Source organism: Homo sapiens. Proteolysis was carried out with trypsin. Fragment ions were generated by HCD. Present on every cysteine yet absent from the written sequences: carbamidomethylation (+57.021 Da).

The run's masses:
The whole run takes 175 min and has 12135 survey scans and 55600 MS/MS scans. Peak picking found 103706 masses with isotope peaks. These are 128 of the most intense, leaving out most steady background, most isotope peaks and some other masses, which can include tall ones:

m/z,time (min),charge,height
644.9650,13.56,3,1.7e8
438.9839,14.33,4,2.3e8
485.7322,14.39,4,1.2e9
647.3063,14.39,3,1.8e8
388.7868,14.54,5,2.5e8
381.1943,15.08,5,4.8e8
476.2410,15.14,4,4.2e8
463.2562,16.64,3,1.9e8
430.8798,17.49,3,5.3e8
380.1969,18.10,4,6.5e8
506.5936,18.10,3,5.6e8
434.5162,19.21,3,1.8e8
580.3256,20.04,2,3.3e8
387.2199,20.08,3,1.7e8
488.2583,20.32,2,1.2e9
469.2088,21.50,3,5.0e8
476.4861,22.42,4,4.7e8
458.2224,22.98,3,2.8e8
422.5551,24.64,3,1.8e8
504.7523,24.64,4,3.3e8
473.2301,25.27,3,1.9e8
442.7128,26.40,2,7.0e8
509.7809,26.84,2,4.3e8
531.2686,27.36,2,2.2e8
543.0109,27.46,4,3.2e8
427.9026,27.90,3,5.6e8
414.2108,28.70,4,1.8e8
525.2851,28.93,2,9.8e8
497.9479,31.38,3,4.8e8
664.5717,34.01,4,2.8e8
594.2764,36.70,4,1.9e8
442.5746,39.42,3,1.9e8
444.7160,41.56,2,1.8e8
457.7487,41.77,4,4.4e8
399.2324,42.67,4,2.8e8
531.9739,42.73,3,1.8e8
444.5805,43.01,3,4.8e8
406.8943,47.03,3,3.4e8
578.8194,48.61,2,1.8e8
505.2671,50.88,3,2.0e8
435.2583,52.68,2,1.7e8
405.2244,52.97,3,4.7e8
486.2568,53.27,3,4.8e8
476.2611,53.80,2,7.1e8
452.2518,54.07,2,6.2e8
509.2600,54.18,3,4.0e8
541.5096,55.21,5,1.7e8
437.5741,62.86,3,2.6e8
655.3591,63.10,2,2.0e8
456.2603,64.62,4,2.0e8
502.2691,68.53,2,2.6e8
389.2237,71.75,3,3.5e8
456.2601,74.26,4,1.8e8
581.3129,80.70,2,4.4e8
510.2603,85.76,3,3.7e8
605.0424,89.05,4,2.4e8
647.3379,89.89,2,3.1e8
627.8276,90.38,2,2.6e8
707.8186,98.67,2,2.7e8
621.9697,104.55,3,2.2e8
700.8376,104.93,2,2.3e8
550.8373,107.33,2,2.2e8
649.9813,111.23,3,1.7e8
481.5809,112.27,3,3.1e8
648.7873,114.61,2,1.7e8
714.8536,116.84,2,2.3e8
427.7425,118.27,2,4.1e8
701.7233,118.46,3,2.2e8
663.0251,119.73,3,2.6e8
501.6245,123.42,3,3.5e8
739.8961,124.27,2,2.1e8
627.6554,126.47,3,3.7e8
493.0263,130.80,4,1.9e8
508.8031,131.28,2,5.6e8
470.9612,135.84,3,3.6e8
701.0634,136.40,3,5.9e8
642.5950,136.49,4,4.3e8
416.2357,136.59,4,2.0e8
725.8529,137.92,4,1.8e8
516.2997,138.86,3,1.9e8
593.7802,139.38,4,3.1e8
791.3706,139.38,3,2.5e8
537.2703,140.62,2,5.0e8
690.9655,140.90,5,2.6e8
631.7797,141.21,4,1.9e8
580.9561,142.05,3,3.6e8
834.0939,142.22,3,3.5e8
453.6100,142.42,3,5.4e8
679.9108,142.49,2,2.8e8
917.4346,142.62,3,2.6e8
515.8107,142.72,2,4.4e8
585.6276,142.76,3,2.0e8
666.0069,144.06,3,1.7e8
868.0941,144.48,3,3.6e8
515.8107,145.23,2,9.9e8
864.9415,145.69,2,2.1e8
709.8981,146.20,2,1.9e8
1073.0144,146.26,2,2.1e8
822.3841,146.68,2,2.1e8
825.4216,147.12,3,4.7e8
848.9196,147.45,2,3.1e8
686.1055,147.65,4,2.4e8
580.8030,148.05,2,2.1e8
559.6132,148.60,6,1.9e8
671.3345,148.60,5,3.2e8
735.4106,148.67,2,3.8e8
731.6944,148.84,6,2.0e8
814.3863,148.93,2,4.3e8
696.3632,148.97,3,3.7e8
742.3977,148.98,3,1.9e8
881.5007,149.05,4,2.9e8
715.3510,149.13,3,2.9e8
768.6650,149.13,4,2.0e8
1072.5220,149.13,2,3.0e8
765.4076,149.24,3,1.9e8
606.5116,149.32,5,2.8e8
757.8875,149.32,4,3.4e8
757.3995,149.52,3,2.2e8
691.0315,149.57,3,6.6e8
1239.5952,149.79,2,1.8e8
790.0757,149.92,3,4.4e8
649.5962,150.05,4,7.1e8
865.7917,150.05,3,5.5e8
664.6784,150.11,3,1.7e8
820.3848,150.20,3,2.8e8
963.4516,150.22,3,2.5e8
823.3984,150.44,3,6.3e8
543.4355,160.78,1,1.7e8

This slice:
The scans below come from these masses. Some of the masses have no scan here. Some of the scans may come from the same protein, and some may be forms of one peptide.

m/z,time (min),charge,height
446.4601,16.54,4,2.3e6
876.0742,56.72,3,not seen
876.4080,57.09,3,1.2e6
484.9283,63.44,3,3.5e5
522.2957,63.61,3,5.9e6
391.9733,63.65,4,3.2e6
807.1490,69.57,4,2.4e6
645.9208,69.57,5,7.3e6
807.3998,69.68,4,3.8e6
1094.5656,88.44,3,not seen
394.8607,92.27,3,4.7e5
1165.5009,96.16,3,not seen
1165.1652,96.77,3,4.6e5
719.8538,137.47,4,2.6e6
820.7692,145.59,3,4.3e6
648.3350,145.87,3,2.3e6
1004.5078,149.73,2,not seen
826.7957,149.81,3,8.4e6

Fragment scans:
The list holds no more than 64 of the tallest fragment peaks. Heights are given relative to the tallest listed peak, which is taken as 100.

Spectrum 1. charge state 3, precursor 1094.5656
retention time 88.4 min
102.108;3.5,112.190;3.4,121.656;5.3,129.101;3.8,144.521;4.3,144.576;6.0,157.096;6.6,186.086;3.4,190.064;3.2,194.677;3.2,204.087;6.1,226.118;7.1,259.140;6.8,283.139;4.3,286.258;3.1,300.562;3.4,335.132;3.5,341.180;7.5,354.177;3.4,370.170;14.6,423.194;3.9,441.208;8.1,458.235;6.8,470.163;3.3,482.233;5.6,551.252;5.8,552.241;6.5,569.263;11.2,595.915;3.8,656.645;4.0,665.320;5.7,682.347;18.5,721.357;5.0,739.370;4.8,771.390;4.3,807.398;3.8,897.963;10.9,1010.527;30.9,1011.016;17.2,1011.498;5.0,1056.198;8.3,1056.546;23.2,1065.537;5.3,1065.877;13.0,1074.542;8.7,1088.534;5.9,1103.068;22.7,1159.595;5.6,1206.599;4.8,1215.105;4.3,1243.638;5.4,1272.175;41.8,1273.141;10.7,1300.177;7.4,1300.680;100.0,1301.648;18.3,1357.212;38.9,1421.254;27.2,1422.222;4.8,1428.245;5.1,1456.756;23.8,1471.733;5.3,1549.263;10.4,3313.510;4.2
Putative IDs:
#1 SPGQAQLGPQLGQPQPRPPPQGGPRQAQSPQP | 90%
Source protein: Synapsin-3 (SYN3, O14994)
Interpreted peaks: 341.180 (y3), 1065.537 (y10), 771.390 (y15^2+), 897.963 (y17^2+), 1010.527 (y19^2+), 1074.542 (y20^2+), 1103.068 (y21^2+), 1159.595 (y22^2+), 1272.175 (y24^2+), 1300.680 (y25^2+), 1357.212 (y26^2+), 1421.254 (y27^2+), 1456.756 (y28^2+), 370.170 (b4), 441.208 (b5), 569.263 (b6), 682.347 (b7), 739.370 (b8), 226.118 (y2-H2O), 1215.105 (y23-NH3^2+), 423.194 (b5-H2O), 551.252 (b6-H2O), 552.241 (b6-NH3), 665.320 (b7-NH3), 721.357 (b8-H2O), 157.096 (a2), 186.086 (GQ internal), 283.139 (PGQ internal), 354.177 (QPQ internal), 482.233 (PGQAQ internal)

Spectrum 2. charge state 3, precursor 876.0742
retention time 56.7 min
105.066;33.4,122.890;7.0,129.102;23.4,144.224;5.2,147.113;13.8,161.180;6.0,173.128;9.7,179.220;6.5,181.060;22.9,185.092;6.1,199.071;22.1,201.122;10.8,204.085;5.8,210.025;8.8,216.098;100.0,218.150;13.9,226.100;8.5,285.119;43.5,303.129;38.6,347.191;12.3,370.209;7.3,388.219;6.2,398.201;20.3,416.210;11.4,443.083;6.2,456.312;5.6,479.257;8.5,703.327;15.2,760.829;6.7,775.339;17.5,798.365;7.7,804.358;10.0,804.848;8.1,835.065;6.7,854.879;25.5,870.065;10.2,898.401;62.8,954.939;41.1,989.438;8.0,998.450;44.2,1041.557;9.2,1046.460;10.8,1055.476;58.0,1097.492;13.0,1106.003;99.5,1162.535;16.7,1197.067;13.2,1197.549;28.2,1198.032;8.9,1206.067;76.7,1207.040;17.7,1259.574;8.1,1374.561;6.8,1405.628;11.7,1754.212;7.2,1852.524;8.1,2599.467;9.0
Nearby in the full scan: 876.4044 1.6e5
Putative IDs:
#1 SQSLTNSLSTSDTSQRGTPSEDEAK | 99%
Source protein: Synapsin-3 (SYN3, O14994)
Interpreted peaks: 147.113 (y1), 218.150 (y2), 347.191 (y3), 775.339 (y7), 1405.628 (y13), 703.327 (y13^2+), 804.358 (y15^2+), 854.879 (y16^2+), 898.401 (y17^2+), 954.939 (y18^2+), 998.450 (y19^2+), 1055.476 (y20^2+), 1106.003 (y21^2+), 1162.535 (y22^2+), 1206.067 (y23^2+), 216.098 (b2), 303.129 (b3), 416.210 (b4), 129.102 (y1-H2O), 201.122 (y2-NH3), 989.438 (y19-H2O^2+), 1046.460 (y20-H2O^2+), 1097.492 (y21-NH3^2+), 1197.067 (y23-H2O^2+), 1197.549 (y23-NH3^2+), 199.071 (b2-NH3), 285.119 (b3-H2O), 398.201 (b4-H2O), 388.219 (a4), 870.065 (precursor-H2O^3+), 185.092 (PS internal)

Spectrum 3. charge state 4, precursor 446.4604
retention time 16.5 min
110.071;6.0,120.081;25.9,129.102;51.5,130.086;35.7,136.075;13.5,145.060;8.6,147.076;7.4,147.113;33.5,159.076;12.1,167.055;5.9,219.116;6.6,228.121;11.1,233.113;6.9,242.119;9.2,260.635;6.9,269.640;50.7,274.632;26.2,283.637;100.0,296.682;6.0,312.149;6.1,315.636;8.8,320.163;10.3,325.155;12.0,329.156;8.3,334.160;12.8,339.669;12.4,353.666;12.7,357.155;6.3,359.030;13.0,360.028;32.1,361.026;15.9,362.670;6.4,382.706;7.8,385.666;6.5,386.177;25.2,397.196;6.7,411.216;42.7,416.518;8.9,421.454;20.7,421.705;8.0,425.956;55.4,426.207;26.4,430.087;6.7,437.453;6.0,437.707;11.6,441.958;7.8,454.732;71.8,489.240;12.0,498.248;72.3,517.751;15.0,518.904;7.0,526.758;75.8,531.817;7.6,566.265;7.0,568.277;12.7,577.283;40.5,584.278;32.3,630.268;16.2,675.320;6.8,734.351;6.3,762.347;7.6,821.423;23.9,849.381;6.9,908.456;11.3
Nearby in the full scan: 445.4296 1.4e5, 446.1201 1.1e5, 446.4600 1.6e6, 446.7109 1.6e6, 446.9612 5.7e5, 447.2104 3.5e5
Putative IDs:
#1 DGRGPM(ox)TGSSGGDR(me2)GGFK | 80%
#2 DGRGP(ox)MTGSSGGDR(me2)GGFK | 5%
Source protein: TATA-binding protein-associated factor 2N (TAF15, Q92804)
Interpreted peaks for the leading candidate: 147.113 (y1), 296.682 (y5^2+), 382.706 (y7^2+), 821.423 (y8), 411.216 (y8^2+), 908.456 (y9), 454.732 (y9^2+), 498.248 (y10^2+), 526.758 (y11^2+), 577.283 (y12^2+), 329.156 (b3), 386.177 (b4), 242.119 (b5^2+), 630.268 (b6), 315.636 (b6^2+), 129.102 (y1-H2O), 130.086 (y1-NH3), 489.240 (y10-H2O^2+), 517.751 (y11-H2O^2+), 568.277 (y12-H2O^2+), 233.113 (b5-H2O^2+), 566.265 (b6-CH4SO), 357.155 (b7-H2O^2+), 385.666 (b8-H2O^2+), 145.060 (a2), 441.958 (precursor-H2O^4+), 159.076 (TG internal), 120.081 (F immonium)

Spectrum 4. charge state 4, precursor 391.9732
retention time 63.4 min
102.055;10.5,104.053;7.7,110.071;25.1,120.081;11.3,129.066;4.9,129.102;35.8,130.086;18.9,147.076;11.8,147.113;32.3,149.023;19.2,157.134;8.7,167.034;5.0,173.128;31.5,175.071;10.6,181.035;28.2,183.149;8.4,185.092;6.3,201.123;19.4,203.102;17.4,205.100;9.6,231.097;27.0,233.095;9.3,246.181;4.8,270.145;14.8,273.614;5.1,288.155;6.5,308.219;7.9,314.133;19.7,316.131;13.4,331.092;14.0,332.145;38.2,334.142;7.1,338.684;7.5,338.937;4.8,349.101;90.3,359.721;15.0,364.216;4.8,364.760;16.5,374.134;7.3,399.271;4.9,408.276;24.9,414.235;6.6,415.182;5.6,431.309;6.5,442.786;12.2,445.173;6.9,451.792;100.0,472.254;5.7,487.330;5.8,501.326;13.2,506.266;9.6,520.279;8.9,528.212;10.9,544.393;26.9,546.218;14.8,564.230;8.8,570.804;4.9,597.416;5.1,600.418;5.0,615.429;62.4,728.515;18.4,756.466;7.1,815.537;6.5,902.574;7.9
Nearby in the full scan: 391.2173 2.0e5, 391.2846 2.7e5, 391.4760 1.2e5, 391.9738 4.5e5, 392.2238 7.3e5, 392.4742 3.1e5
Putative IDs:
#1 TETMTVSSLAIRKK | 99%
Source protein: Band 4.1-like protein 1 (EPB41L1, Q9H4G0)
Interpreted peaks: 147.113 (y1), 431.309 (y3), 544.393 (y4), 615.429 (y5), 308.219 (y5^2+), 728.515 (y6), 364.760 (y6^2+), 815.537 (y7), 408.276 (y7^2+), 902.574 (y8), 451.792 (y8^2+), 501.326 (y9^2+), 231.097 (b2), 332.145 (b3), 564.230 (b5), 129.102 (y1-H2O), 130.086 (y1-NH3), 399.271 (y7-H2O^2+), 442.786 (y8-H2O^2+), 314.133 (b3-H2O), 445.173 (b4-H2O), 546.218 (b5-H2O), 203.102 (a2), 147.076 (SS-CO internal), 173.128 (TV-CO internal), 175.071 (SS internal), 201.123 (TV internal), 205.100 (TM-CO internal), 233.095 (TM internal), 270.145 (TVS-H2O internal), 288.155 (TVS internal), 316.131 (TMT-H2O internal), 334.142 (TMT internal), 102.055 (E immonium), 104.053 (M immonium)

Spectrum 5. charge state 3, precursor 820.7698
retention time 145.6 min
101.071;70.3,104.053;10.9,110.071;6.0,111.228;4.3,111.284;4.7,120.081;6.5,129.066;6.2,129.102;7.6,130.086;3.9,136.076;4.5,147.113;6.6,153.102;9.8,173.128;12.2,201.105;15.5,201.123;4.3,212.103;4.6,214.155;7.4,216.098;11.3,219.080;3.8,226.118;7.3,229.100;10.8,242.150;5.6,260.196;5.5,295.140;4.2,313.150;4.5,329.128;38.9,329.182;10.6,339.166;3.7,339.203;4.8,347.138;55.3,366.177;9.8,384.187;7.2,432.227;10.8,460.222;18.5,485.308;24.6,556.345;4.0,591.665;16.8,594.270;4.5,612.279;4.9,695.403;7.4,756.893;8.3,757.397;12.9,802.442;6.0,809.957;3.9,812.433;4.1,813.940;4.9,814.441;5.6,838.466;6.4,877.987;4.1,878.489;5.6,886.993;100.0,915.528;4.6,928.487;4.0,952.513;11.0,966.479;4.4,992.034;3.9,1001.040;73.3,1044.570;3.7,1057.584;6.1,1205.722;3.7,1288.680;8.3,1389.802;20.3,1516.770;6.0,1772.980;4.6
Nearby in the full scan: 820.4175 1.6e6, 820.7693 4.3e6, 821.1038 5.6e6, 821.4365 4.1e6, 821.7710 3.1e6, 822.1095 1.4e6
Putative IDs:
#1 MSQLPMPGGTAPSPLRPWAPQIK | 99%
Source protein: Synapsin-3 (SYN3, O14994)
Interpreted peaks: 147.113 (y1), 260.196 (y2), 485.308 (y4), 556.345 (y5), 1205.722 (y10), 1389.802 (y12), 695.403 (y12^2+), 809.957 (y15^2+), 838.466 (y16^2+), 1772.980 (y17), 886.993 (y17^2+), 952.513 (y18^2+), 1001.040 (y19^2+), 1057.584 (y20^2+), 219.080 (b2), 347.138 (b3), 460.222 (b4), 129.102 (y1-H2O), 130.086 (y1-NH3), 877.987 (y17-H2O^2+), 992.034 (y19-H2O^2+), 329.128 (b3-H2O), 432.227 (a4), 201.105 (PM-CO internal), 212.103 (PGG internal), 214.155 (QL-CO internal), 216.098 (SQ internal), 226.118 (PQ internal), 229.100 (PM internal), 242.150 (QL internal), 313.150 (PGGT internal), 329.182 (SQL internal), 339.203 (QLP internal), 384.187 (PGGTA internal), 101.071 (Q immonium), 104.053 (M immonium), 878.489 (y17-H2O^2+ isotope)

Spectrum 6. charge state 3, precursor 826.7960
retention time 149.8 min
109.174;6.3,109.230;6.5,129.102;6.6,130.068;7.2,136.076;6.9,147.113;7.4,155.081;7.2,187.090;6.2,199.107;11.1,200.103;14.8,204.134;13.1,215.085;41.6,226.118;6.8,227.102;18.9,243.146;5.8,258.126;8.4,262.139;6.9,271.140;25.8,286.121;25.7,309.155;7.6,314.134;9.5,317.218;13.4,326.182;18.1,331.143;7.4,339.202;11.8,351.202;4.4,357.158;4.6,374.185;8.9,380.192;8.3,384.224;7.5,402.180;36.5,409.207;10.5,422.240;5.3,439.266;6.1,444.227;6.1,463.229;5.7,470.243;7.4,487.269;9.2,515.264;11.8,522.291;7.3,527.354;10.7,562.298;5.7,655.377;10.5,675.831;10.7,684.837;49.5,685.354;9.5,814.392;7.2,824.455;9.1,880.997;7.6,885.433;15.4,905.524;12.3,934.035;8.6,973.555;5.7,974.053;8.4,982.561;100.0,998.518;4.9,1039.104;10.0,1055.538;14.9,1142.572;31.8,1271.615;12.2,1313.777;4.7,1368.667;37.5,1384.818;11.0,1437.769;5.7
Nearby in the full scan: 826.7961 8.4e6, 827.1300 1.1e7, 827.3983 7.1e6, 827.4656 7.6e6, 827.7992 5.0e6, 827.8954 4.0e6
Putative IDs:
#1 GAAAMIPGPQTVATEIRSLSPIIGK | 99%
Source protein: Band 4.1-like protein 1 (EPB41L1, Q9H4G0)
Interpreted peaks: 147.113 (y1), 204.134 (y2), 317.218 (y3), 527.354 (y5), 1313.777 (y12), 1384.818 (y13), 905.524 (y17^2+), 934.035 (y18^2+), 982.561 (y19^2+), 1039.104 (y20^2+), 200.103 (b3), 271.140 (b4), 402.180 (b5), 515.264 (b6), 129.102 (y1-H2O), 973.555 (y19-H2O^2+), 974.053 (y19-NH3^2+), 243.146 (a4), 374.185 (a5), 487.269 (a6), 380.192 (PGPQ internal)

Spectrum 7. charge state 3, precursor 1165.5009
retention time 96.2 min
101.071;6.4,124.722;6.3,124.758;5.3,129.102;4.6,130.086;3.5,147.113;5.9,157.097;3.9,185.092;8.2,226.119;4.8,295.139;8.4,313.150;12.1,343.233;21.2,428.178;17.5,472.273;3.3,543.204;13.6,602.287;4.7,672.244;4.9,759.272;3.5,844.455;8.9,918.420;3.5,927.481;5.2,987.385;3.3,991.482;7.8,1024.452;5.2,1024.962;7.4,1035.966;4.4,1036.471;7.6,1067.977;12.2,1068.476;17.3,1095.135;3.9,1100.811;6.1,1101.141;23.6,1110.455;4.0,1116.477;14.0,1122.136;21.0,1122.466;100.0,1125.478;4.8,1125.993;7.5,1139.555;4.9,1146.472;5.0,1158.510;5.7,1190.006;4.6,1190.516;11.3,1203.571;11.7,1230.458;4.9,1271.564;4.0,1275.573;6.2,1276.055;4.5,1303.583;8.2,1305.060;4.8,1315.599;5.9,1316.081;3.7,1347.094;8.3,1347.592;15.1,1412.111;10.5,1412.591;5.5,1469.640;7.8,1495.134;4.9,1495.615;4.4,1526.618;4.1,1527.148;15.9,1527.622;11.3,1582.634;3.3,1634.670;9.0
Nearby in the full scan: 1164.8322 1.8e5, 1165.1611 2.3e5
Putative IDs:
#1 GAPSQDDESGGIEDSPDRGACSTPDM(ox)PQFEPVK at M+2 | 85%
#2 GAPSQ(deam)DDESGGIEDSPDRGACSTPDM(ox)PQFEPVK at M+1 | 10%
Source protein: Band 4.1-like protein 1 (EPB41L1, Q9H4G0)
Interpreted peaks for the leading candidate: 147.113 (y1), 343.233 (y3), 472.273 (y4), 844.455 (y7), 991.482 (y8), 1203.571 (y10), 602.287 (y10^2+), 918.420 (y16^2+), 1024.452 (y18^2+), 1067.977 (y19^2+), 1125.478 (y20^2+), 1190.006 (y21^2+), 1303.583 (y24^2+), 1347.094 (y25^2+), 1526.618 (y28^2+), 1122.136 (y31^3+), 226.119 (b3), 313.150 (b4), 129.102 (y1-H2O), 130.086 (y1-NH3), 1116.477 (y20-H2O^2+), 295.139 (b4-H2O), 101.071 (a2), 428.178 (PSQD internal), 543.204 (PSQDD internal), 672.244 (PSQDDE internal), 1024.962 (y18^2+ isotope), 1068.476 (y19^2+ isotope), 1122.466 (y31^3+ isotope), 1190.516 (y21^2+ isotope), 1347.592 (y25^2+ isotope)

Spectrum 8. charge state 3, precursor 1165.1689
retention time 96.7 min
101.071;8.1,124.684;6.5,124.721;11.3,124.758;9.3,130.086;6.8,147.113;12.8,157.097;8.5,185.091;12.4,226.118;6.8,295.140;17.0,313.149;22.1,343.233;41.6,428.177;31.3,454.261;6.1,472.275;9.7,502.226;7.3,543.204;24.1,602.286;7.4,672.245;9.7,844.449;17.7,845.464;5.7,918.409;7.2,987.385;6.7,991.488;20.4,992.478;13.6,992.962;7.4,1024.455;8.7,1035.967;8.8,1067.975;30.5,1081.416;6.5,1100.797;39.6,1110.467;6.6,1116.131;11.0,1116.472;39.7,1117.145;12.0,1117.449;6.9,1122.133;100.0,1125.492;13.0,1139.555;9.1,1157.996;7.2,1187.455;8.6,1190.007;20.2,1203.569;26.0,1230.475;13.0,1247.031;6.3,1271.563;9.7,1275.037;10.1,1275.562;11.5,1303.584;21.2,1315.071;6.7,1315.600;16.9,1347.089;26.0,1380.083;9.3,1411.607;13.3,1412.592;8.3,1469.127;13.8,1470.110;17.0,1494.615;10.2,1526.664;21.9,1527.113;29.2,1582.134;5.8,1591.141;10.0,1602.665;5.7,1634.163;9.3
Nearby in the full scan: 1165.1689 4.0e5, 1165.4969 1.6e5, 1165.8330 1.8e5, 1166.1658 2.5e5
Putative IDs:
#1 GAPSQDDESGGIEDSPDRGACSTPDM(ox)PQFEPVK at M+1 | 90%
Source protein: Band 4.1-like protein 1 (EPB41L1, Q9H4G0)
Interpreted peaks: 147.113 (y1), 343.233 (y3), 472.275 (y4), 844.449 (y7), 991.488 (y8), 1203.569 (y10), 602.286 (y10^2+), 918.409 (y16^2+), 1024.455 (y18^2+), 1067.975 (y19^2+), 1125.492 (y20^2+), 1190.007 (y21^2+), 1303.584 (y24^2+), 1347.089 (y25^2+), 1411.607 (y26^2+), 1469.127 (y27^2+), 1634.163 (y30^2+), 226.118 (b3), 313.149 (b4), 130.086 (y1-NH3), 454.261 (y4-H2O), 1116.472 (y20-H2O^2+), 1582.134 (y29-NH3^2+), 295.140 (b4-H2O), 101.071 (a2), 157.097 (PS-CO internal), 185.091 (PS internal), 428.177 (PSQD internal), 502.226 (PQFE internal), 543.204 (PSQDD internal), 672.245 (PSQDDE internal)

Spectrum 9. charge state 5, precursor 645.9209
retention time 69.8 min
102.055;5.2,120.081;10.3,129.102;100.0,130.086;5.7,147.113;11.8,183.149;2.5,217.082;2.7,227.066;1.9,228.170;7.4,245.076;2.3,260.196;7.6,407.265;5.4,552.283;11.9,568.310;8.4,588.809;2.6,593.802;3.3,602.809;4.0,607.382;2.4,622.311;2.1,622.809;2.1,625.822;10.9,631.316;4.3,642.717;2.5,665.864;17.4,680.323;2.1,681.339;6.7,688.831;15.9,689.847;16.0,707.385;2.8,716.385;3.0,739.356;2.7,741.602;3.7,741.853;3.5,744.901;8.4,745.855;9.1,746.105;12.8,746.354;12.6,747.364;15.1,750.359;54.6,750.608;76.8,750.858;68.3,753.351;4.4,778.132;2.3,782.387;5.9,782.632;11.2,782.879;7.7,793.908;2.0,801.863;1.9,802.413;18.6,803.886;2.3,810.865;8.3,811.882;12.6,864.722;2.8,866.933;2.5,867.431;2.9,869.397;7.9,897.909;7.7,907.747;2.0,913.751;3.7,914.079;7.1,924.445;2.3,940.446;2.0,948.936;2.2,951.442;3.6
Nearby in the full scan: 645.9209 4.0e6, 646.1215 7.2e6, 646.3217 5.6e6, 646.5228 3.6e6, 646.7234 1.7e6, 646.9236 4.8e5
Putative IDs:
#1 VKPPRPRAPESDTGDEDQDQERDTVFLK | 90%
Source protein: Band 4.1-like protein 1 (EPB41L1, Q9H4G0)
Interpreted peaks: 147.113 (y1), 260.196 (y2), 407.265 (y3), 607.382 (y5), 568.310 (y9^2+), 625.822 (y10^2+), 689.847 (y11^2+), 747.364 (y12^2+), 811.882 (y13^2+), 869.397 (y14^2+), 897.909 (y15^2+), 228.170 (b2), 665.864 (b12^2+), 716.385 (b13^2+), 744.901 (b14^2+), 802.413 (b15^2+), 866.933 (b16^2+), 924.445 (b17^2+), 940.446 (b25^3+), 129.102 (y1-H2O), 130.086 (y1-NH3), 681.339 (y11-NH3^2+), 707.385 (b13-H2O^2+), 102.055 (E immonium), 120.081 (F immonium), 867.431 (b16^2+ isotope)

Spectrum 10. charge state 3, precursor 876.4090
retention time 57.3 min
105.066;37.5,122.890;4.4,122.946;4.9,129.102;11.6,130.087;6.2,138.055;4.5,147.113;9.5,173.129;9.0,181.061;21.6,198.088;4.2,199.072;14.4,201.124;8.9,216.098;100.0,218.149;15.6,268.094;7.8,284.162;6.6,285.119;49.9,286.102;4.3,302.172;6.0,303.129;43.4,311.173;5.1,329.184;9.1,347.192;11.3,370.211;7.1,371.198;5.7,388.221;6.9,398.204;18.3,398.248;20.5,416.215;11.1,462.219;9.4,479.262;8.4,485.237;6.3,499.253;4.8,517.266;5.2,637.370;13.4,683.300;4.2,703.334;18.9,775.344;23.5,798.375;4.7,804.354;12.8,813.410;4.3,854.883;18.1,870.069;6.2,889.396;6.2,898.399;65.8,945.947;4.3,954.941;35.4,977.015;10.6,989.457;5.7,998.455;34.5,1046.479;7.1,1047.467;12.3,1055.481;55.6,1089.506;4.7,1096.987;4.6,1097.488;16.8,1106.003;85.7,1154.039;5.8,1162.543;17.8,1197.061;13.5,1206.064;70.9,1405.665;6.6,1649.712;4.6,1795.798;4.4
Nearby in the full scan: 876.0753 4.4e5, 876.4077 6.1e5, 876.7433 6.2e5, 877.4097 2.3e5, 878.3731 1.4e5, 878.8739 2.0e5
Putative IDs:
#1 SQSLTNSLSTSDTSQRGTPSEDEAK at M+1 | 99%
Source protein: Synapsin-3 (SYN3, O14994)
Interpreted peaks: 147.113 (y1), 218.149 (y2), 347.192 (y3), 462.219 (y4), 775.344 (y7), 1089.506 (y10), 1405.665 (y13), 703.334 (y13^2+), 804.354 (y15^2+), 854.883 (y16^2+), 1795.798 (y17), 898.399 (y17^2+), 954.941 (y18^2+), 998.455 (y19^2+), 1055.481 (y20^2+), 1106.003 (y21^2+), 1162.543 (y22^2+), 1206.064 (y23^2+), 216.098 (b2), 303.129 (b3), 416.215 (b4), 517.266 (b5), 129.102 (y1-H2O), 130.087 (y1-NH3), 201.124 (y2-NH3), 329.184 (y3-H2O), 889.396 (y17-H2O^2+), 945.947 (y18-H2O^2+), 989.457 (y19-H2O^2+), 1046.479 (y20-H2O^2+), 1096.987 (y21-H2O^2+), 1097.488 (y21-NH3^2+), 1154.039 (y22-NH3^2+), 1197.061 (y23-H2O^2+), 198.088 (b2-H2O), 199.072 (b2-NH3), 285.119 (b3-H2O), 286.102 (b3-NH3), 398.204 (b4-H2O), 499.253 (b5-H2O), 813.410 (b8-H2O), 388.221 (a4), 870.069 (precursor-H2O^3+), 284.162 (SLT-H2O internal), 302.172 (SLT internal)

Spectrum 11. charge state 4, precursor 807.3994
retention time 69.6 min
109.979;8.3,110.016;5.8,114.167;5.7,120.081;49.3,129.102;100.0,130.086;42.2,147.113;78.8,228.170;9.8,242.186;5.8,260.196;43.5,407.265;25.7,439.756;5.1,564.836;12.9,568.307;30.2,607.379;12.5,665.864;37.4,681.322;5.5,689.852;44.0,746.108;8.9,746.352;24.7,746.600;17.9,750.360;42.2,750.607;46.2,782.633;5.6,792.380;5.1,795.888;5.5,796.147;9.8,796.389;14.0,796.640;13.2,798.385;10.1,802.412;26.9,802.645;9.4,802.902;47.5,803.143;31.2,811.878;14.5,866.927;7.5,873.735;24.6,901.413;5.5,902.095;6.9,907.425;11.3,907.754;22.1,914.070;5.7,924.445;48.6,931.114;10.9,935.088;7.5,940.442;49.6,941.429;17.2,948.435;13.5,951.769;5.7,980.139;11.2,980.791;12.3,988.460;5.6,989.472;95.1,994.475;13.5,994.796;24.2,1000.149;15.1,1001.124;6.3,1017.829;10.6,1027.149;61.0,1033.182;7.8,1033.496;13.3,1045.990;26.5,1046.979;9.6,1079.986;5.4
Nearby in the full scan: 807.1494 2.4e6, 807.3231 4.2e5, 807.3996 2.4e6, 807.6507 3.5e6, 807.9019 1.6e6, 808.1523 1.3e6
Putative IDs:
#1 VKPPRPRAPESDTGDEDQDQERDTVFLK at M+1 | 99%
Source protein: Band 4.1-like protein 1 (EPB41L1, Q9H4G0)
Interpreted peaks: 147.113 (y1), 260.196 (y2), 407.265 (y3), 607.379 (y5), 439.756 (y7^2+), 568.307 (y9^2+), 689.852 (y11^2+), 811.878 (y13^2+), 948.435 (y16^2+), 1000.149 (y26^3+), 750.360 (y26^4+), 228.170 (b2), 564.836 (b10^2+), 665.864 (b12^2+), 802.412 (b15^2+), 866.927 (b16^2+), 924.445 (b17^2+), 1045.990 (b19^2+), 873.735 (b23^3+), 907.425 (b24^3+), 940.442 (b25^3+), 989.472 (b26^3+), 1027.149 (b27^3+), 129.102 (y1-H2O), 130.086 (y1-NH3), 242.186 (y2-H2O), 802.645 (precursor-H2O^4+), 802.902 (precursor-NH3^4+), 120.081 (F immonium), 750.607 (y26^4+ isotope), 907.754 (b24^3+ isotope)

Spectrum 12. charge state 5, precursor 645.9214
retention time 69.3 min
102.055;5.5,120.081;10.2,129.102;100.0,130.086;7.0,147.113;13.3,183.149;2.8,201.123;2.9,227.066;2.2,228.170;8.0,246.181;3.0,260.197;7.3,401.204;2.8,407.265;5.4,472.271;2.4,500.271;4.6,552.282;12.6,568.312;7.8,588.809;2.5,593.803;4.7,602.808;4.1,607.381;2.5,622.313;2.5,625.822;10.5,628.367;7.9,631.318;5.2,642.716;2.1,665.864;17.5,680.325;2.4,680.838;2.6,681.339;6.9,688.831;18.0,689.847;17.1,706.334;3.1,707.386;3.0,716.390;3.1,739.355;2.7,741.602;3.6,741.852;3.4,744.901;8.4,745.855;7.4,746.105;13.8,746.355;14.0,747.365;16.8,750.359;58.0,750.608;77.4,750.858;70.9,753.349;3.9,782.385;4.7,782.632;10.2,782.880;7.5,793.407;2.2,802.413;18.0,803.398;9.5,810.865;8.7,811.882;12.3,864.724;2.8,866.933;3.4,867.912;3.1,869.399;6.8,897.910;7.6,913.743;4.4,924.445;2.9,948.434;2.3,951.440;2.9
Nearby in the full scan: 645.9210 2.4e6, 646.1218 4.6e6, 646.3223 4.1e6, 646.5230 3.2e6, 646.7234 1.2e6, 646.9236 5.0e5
The same precursor as scan 9. Shared peaks include that scan's y5, y9^2+, y10^2+, y11^2+, y12^2+, y13^2+, y14^2+ and y15^2+.
Putative IDs:
#1 VKPPRPRAPESDTGDEDQDQERDTVFLK | 90%
Source protein: Band 4.1-like protein 1 (EPB41L1, Q9H4G0)
Interpreted peaks: 147.113 (y1), 260.197 (y2), 407.265 (y3), 607.381 (y5), 568.312 (y9^2+), 625.822 (y10^2+), 689.847 (y11^2+), 747.365 (y12^2+), 811.882 (y13^2+), 869.399 (y14^2+), 897.910 (y15^2+), 948.434 (y16^2+), 228.170 (b2), 665.864 (b12^2+), 716.390 (b13^2+), 744.901 (b14^2+), 802.413 (b15^2+), 866.933 (b16^2+), 924.445 (b17^2+), 129.102 (y1-H2O), 130.086 (y1-NH3), 681.339 (y11-NH3^2+), 707.386 (b13-H2O^2+), 793.407 (b15-H2O^2+), 102.055 (E immonium), 120.081 (F immonium)

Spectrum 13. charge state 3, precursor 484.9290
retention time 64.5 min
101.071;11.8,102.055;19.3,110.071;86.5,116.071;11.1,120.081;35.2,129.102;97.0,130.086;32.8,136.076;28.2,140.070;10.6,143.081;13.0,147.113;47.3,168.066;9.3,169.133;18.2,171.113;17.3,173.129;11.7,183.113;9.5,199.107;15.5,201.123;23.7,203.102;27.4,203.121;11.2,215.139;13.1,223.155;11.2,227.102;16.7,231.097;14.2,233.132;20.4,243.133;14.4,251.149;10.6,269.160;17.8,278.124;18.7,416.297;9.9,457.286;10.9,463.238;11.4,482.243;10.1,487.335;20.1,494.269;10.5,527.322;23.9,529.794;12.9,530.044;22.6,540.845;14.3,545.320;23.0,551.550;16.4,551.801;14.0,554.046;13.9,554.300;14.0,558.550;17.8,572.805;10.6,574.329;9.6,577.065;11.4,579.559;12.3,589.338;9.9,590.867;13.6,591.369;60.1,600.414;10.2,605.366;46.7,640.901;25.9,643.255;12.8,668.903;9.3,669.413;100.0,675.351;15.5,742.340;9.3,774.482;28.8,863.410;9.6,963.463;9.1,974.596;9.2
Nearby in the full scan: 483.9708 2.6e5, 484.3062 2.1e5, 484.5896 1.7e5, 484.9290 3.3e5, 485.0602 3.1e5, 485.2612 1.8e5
Putative IDs:
#1 TETM(ox)TVSSLAIRK | 90%
Source protein: Band 4.1-like protein 1 (EPB41L1, Q9H4G0)
Interpreted peaks: 147.113 (y1), 416.297 (y3), 487.335 (y4), 600.414 (y5), 774.482 (y7), 974.596 (y9), 231.097 (b2), 129.102 (y1-H2O), 130.086 (y1-NH3), 203.102 (a2), 102.055 (E immonium)

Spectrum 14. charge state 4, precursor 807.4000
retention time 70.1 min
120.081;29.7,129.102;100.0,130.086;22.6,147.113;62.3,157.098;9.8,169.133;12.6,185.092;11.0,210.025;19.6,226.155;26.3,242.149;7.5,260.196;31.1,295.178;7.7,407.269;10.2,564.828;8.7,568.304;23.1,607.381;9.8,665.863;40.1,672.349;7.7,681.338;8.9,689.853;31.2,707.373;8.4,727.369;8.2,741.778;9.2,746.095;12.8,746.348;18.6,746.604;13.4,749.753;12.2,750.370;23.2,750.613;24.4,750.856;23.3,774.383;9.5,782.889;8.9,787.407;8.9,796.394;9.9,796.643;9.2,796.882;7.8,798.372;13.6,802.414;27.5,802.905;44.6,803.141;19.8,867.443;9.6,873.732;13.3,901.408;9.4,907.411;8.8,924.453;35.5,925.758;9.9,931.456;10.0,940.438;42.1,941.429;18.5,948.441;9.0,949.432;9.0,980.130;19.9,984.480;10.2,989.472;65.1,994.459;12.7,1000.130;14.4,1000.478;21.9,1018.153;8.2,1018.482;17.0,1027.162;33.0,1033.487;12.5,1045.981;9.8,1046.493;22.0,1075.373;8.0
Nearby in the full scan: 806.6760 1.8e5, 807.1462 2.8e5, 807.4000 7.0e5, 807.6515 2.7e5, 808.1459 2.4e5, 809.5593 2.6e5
Putative IDs:
#1 VKPPRPRAPESDTGDEDQDQERDTVFLK at M+1 | 90%
Source protein: Band 4.1-like protein 1 (EPB41L1, Q9H4G0)
Interpreted peaks: 147.113 (y1), 260.196 (y2), 407.269 (y3), 607.381 (y5), 568.304 (y9^2+), 689.853 (y11^2+), 948.441 (y16^2+), 1000.130 (y26^3+), 564.828 (b10^2+), 665.863 (b12^2+), 802.414 (b15^2+), 924.453 (b17^2+), 1045.981 (b19^2+), 873.732 (b23^3+), 907.411 (b24^3+), 940.438 (b25^3+), 989.472 (b26^3+), 1027.162 (b27^3+), 129.102 (y1-H2O), 130.086 (y1-NH3), 681.338 (y11-NH3^2+), 707.373 (b13-H2O^2+), 802.905 (precursor-NH3^4+), 226.155 (KP internal), 120.081 (F immonium)

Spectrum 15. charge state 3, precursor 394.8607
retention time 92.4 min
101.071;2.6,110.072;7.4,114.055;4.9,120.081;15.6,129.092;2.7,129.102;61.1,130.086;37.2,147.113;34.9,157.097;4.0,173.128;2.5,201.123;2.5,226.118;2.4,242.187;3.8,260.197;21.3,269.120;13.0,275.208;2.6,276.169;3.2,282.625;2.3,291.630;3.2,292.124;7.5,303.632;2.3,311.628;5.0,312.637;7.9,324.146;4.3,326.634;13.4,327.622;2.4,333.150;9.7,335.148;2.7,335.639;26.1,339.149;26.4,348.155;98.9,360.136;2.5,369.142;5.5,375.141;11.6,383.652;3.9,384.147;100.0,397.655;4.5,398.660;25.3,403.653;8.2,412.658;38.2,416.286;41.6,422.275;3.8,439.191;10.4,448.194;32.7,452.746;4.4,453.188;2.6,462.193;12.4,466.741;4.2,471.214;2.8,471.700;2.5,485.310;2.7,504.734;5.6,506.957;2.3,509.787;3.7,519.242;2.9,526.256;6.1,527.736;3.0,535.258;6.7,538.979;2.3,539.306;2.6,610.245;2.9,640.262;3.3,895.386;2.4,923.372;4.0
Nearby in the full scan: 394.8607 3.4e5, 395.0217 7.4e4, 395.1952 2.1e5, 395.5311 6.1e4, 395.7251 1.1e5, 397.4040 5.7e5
Putative IDs: not identified

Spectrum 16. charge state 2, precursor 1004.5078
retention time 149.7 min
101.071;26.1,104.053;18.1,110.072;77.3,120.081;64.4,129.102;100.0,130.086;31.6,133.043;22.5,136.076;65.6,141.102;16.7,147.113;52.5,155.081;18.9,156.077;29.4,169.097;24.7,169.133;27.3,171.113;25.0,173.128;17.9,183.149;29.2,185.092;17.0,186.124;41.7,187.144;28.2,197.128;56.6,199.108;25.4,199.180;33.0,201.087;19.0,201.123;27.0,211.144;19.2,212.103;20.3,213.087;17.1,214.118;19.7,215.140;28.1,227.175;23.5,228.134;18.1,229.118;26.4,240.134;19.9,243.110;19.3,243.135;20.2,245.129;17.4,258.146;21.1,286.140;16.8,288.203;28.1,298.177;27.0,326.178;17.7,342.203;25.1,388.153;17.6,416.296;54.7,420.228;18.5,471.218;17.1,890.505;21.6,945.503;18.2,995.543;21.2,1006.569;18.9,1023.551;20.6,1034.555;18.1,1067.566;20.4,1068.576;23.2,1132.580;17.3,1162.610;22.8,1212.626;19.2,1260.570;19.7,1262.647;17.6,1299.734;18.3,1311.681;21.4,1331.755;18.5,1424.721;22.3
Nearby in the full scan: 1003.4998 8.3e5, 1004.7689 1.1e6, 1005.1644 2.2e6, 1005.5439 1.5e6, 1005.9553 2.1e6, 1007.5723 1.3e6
Putative IDs:
#1 VENQLDFQDITSVVAMAK | 90%
Source protein: Synapsin-3 (SYN3, O14994)
Interpreted peaks: 147.113 (y1), 420.228 (y4), 1034.555 (y10), 1162.610 (y11), 1424.721 (y13), 229.118 (b2), 471.218 (b4), 129.102 (y1-H2O), 130.086 (y1-NH3), 201.123 (a2), 101.071 (Q immonium), 104.053 (M immonium), 120.081 (F immonium)

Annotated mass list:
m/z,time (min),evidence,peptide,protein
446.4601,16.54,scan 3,DGRGPM(ox)TGSSGGDR(me2)GGFK (site uncertain),TAF15
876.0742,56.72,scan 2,SQSLTNSLSTSDTSQRGTPSEDEAK,SYN3
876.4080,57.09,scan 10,SQSLTNSLSTSDTSQRGTPSEDEAK at M+1,SYN3
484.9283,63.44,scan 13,TETM(ox)TVSSLAIRK,EPB41L1
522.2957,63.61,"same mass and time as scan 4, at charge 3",TETMTVSSLAIRKK,EPB41L1
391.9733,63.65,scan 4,TETMTVSSLAIRKK,EPB41L1
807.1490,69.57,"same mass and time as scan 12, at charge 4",VKPPRPRAPESDTGDEDQDQERDTVFLK,EPB41L1
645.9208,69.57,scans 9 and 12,VKPPRPRAPESDTGDEDQDQERDTVFLK,EPB41L1
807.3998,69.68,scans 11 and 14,VKPPRPRAPESDTGDEDQDQERDTVFLK at M+1,EPB41L1
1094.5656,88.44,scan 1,SPGQAQLGPQLGQPQPRPPPQGGPRQAQSPQP,SYN3
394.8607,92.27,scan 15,not assigned,-
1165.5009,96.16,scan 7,GAPSQDDESGGIEDSPDRGACSTPDM(ox)PQFEPVK at M+2,EPB41L1
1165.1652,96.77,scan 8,GAPSQDDESGGIEDSPDRGACSTPDM(ox)PQFEPVK at M+1,EPB41L1
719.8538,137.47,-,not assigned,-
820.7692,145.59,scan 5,MSQLPMPGGTAPSPLRPWAPQIK,SYN3
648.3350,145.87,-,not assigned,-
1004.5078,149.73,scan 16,VENQLDFQDITSVVAMAK,SYN3
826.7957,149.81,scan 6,GAAAMIPGPQTVATEIRSLSPIIGK,EPB41L1

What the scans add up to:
- Scans 1, 2, 5, 10 and 16: 4 peptides of Synapsin-3 (SYN3, O14994). These scans cover residues 261-278, 393-415, 419-450 and 539-563 of its 580 residues.
- Scans 4, 6, 7, 8, 9, 11, 12, 13 and 14: 5 peptides of Band 4.1-like protein 1 (EPB41L1, Q9H4G0). These scans cover residues 568-595, 664-710 and 765-789 of its 881 residues.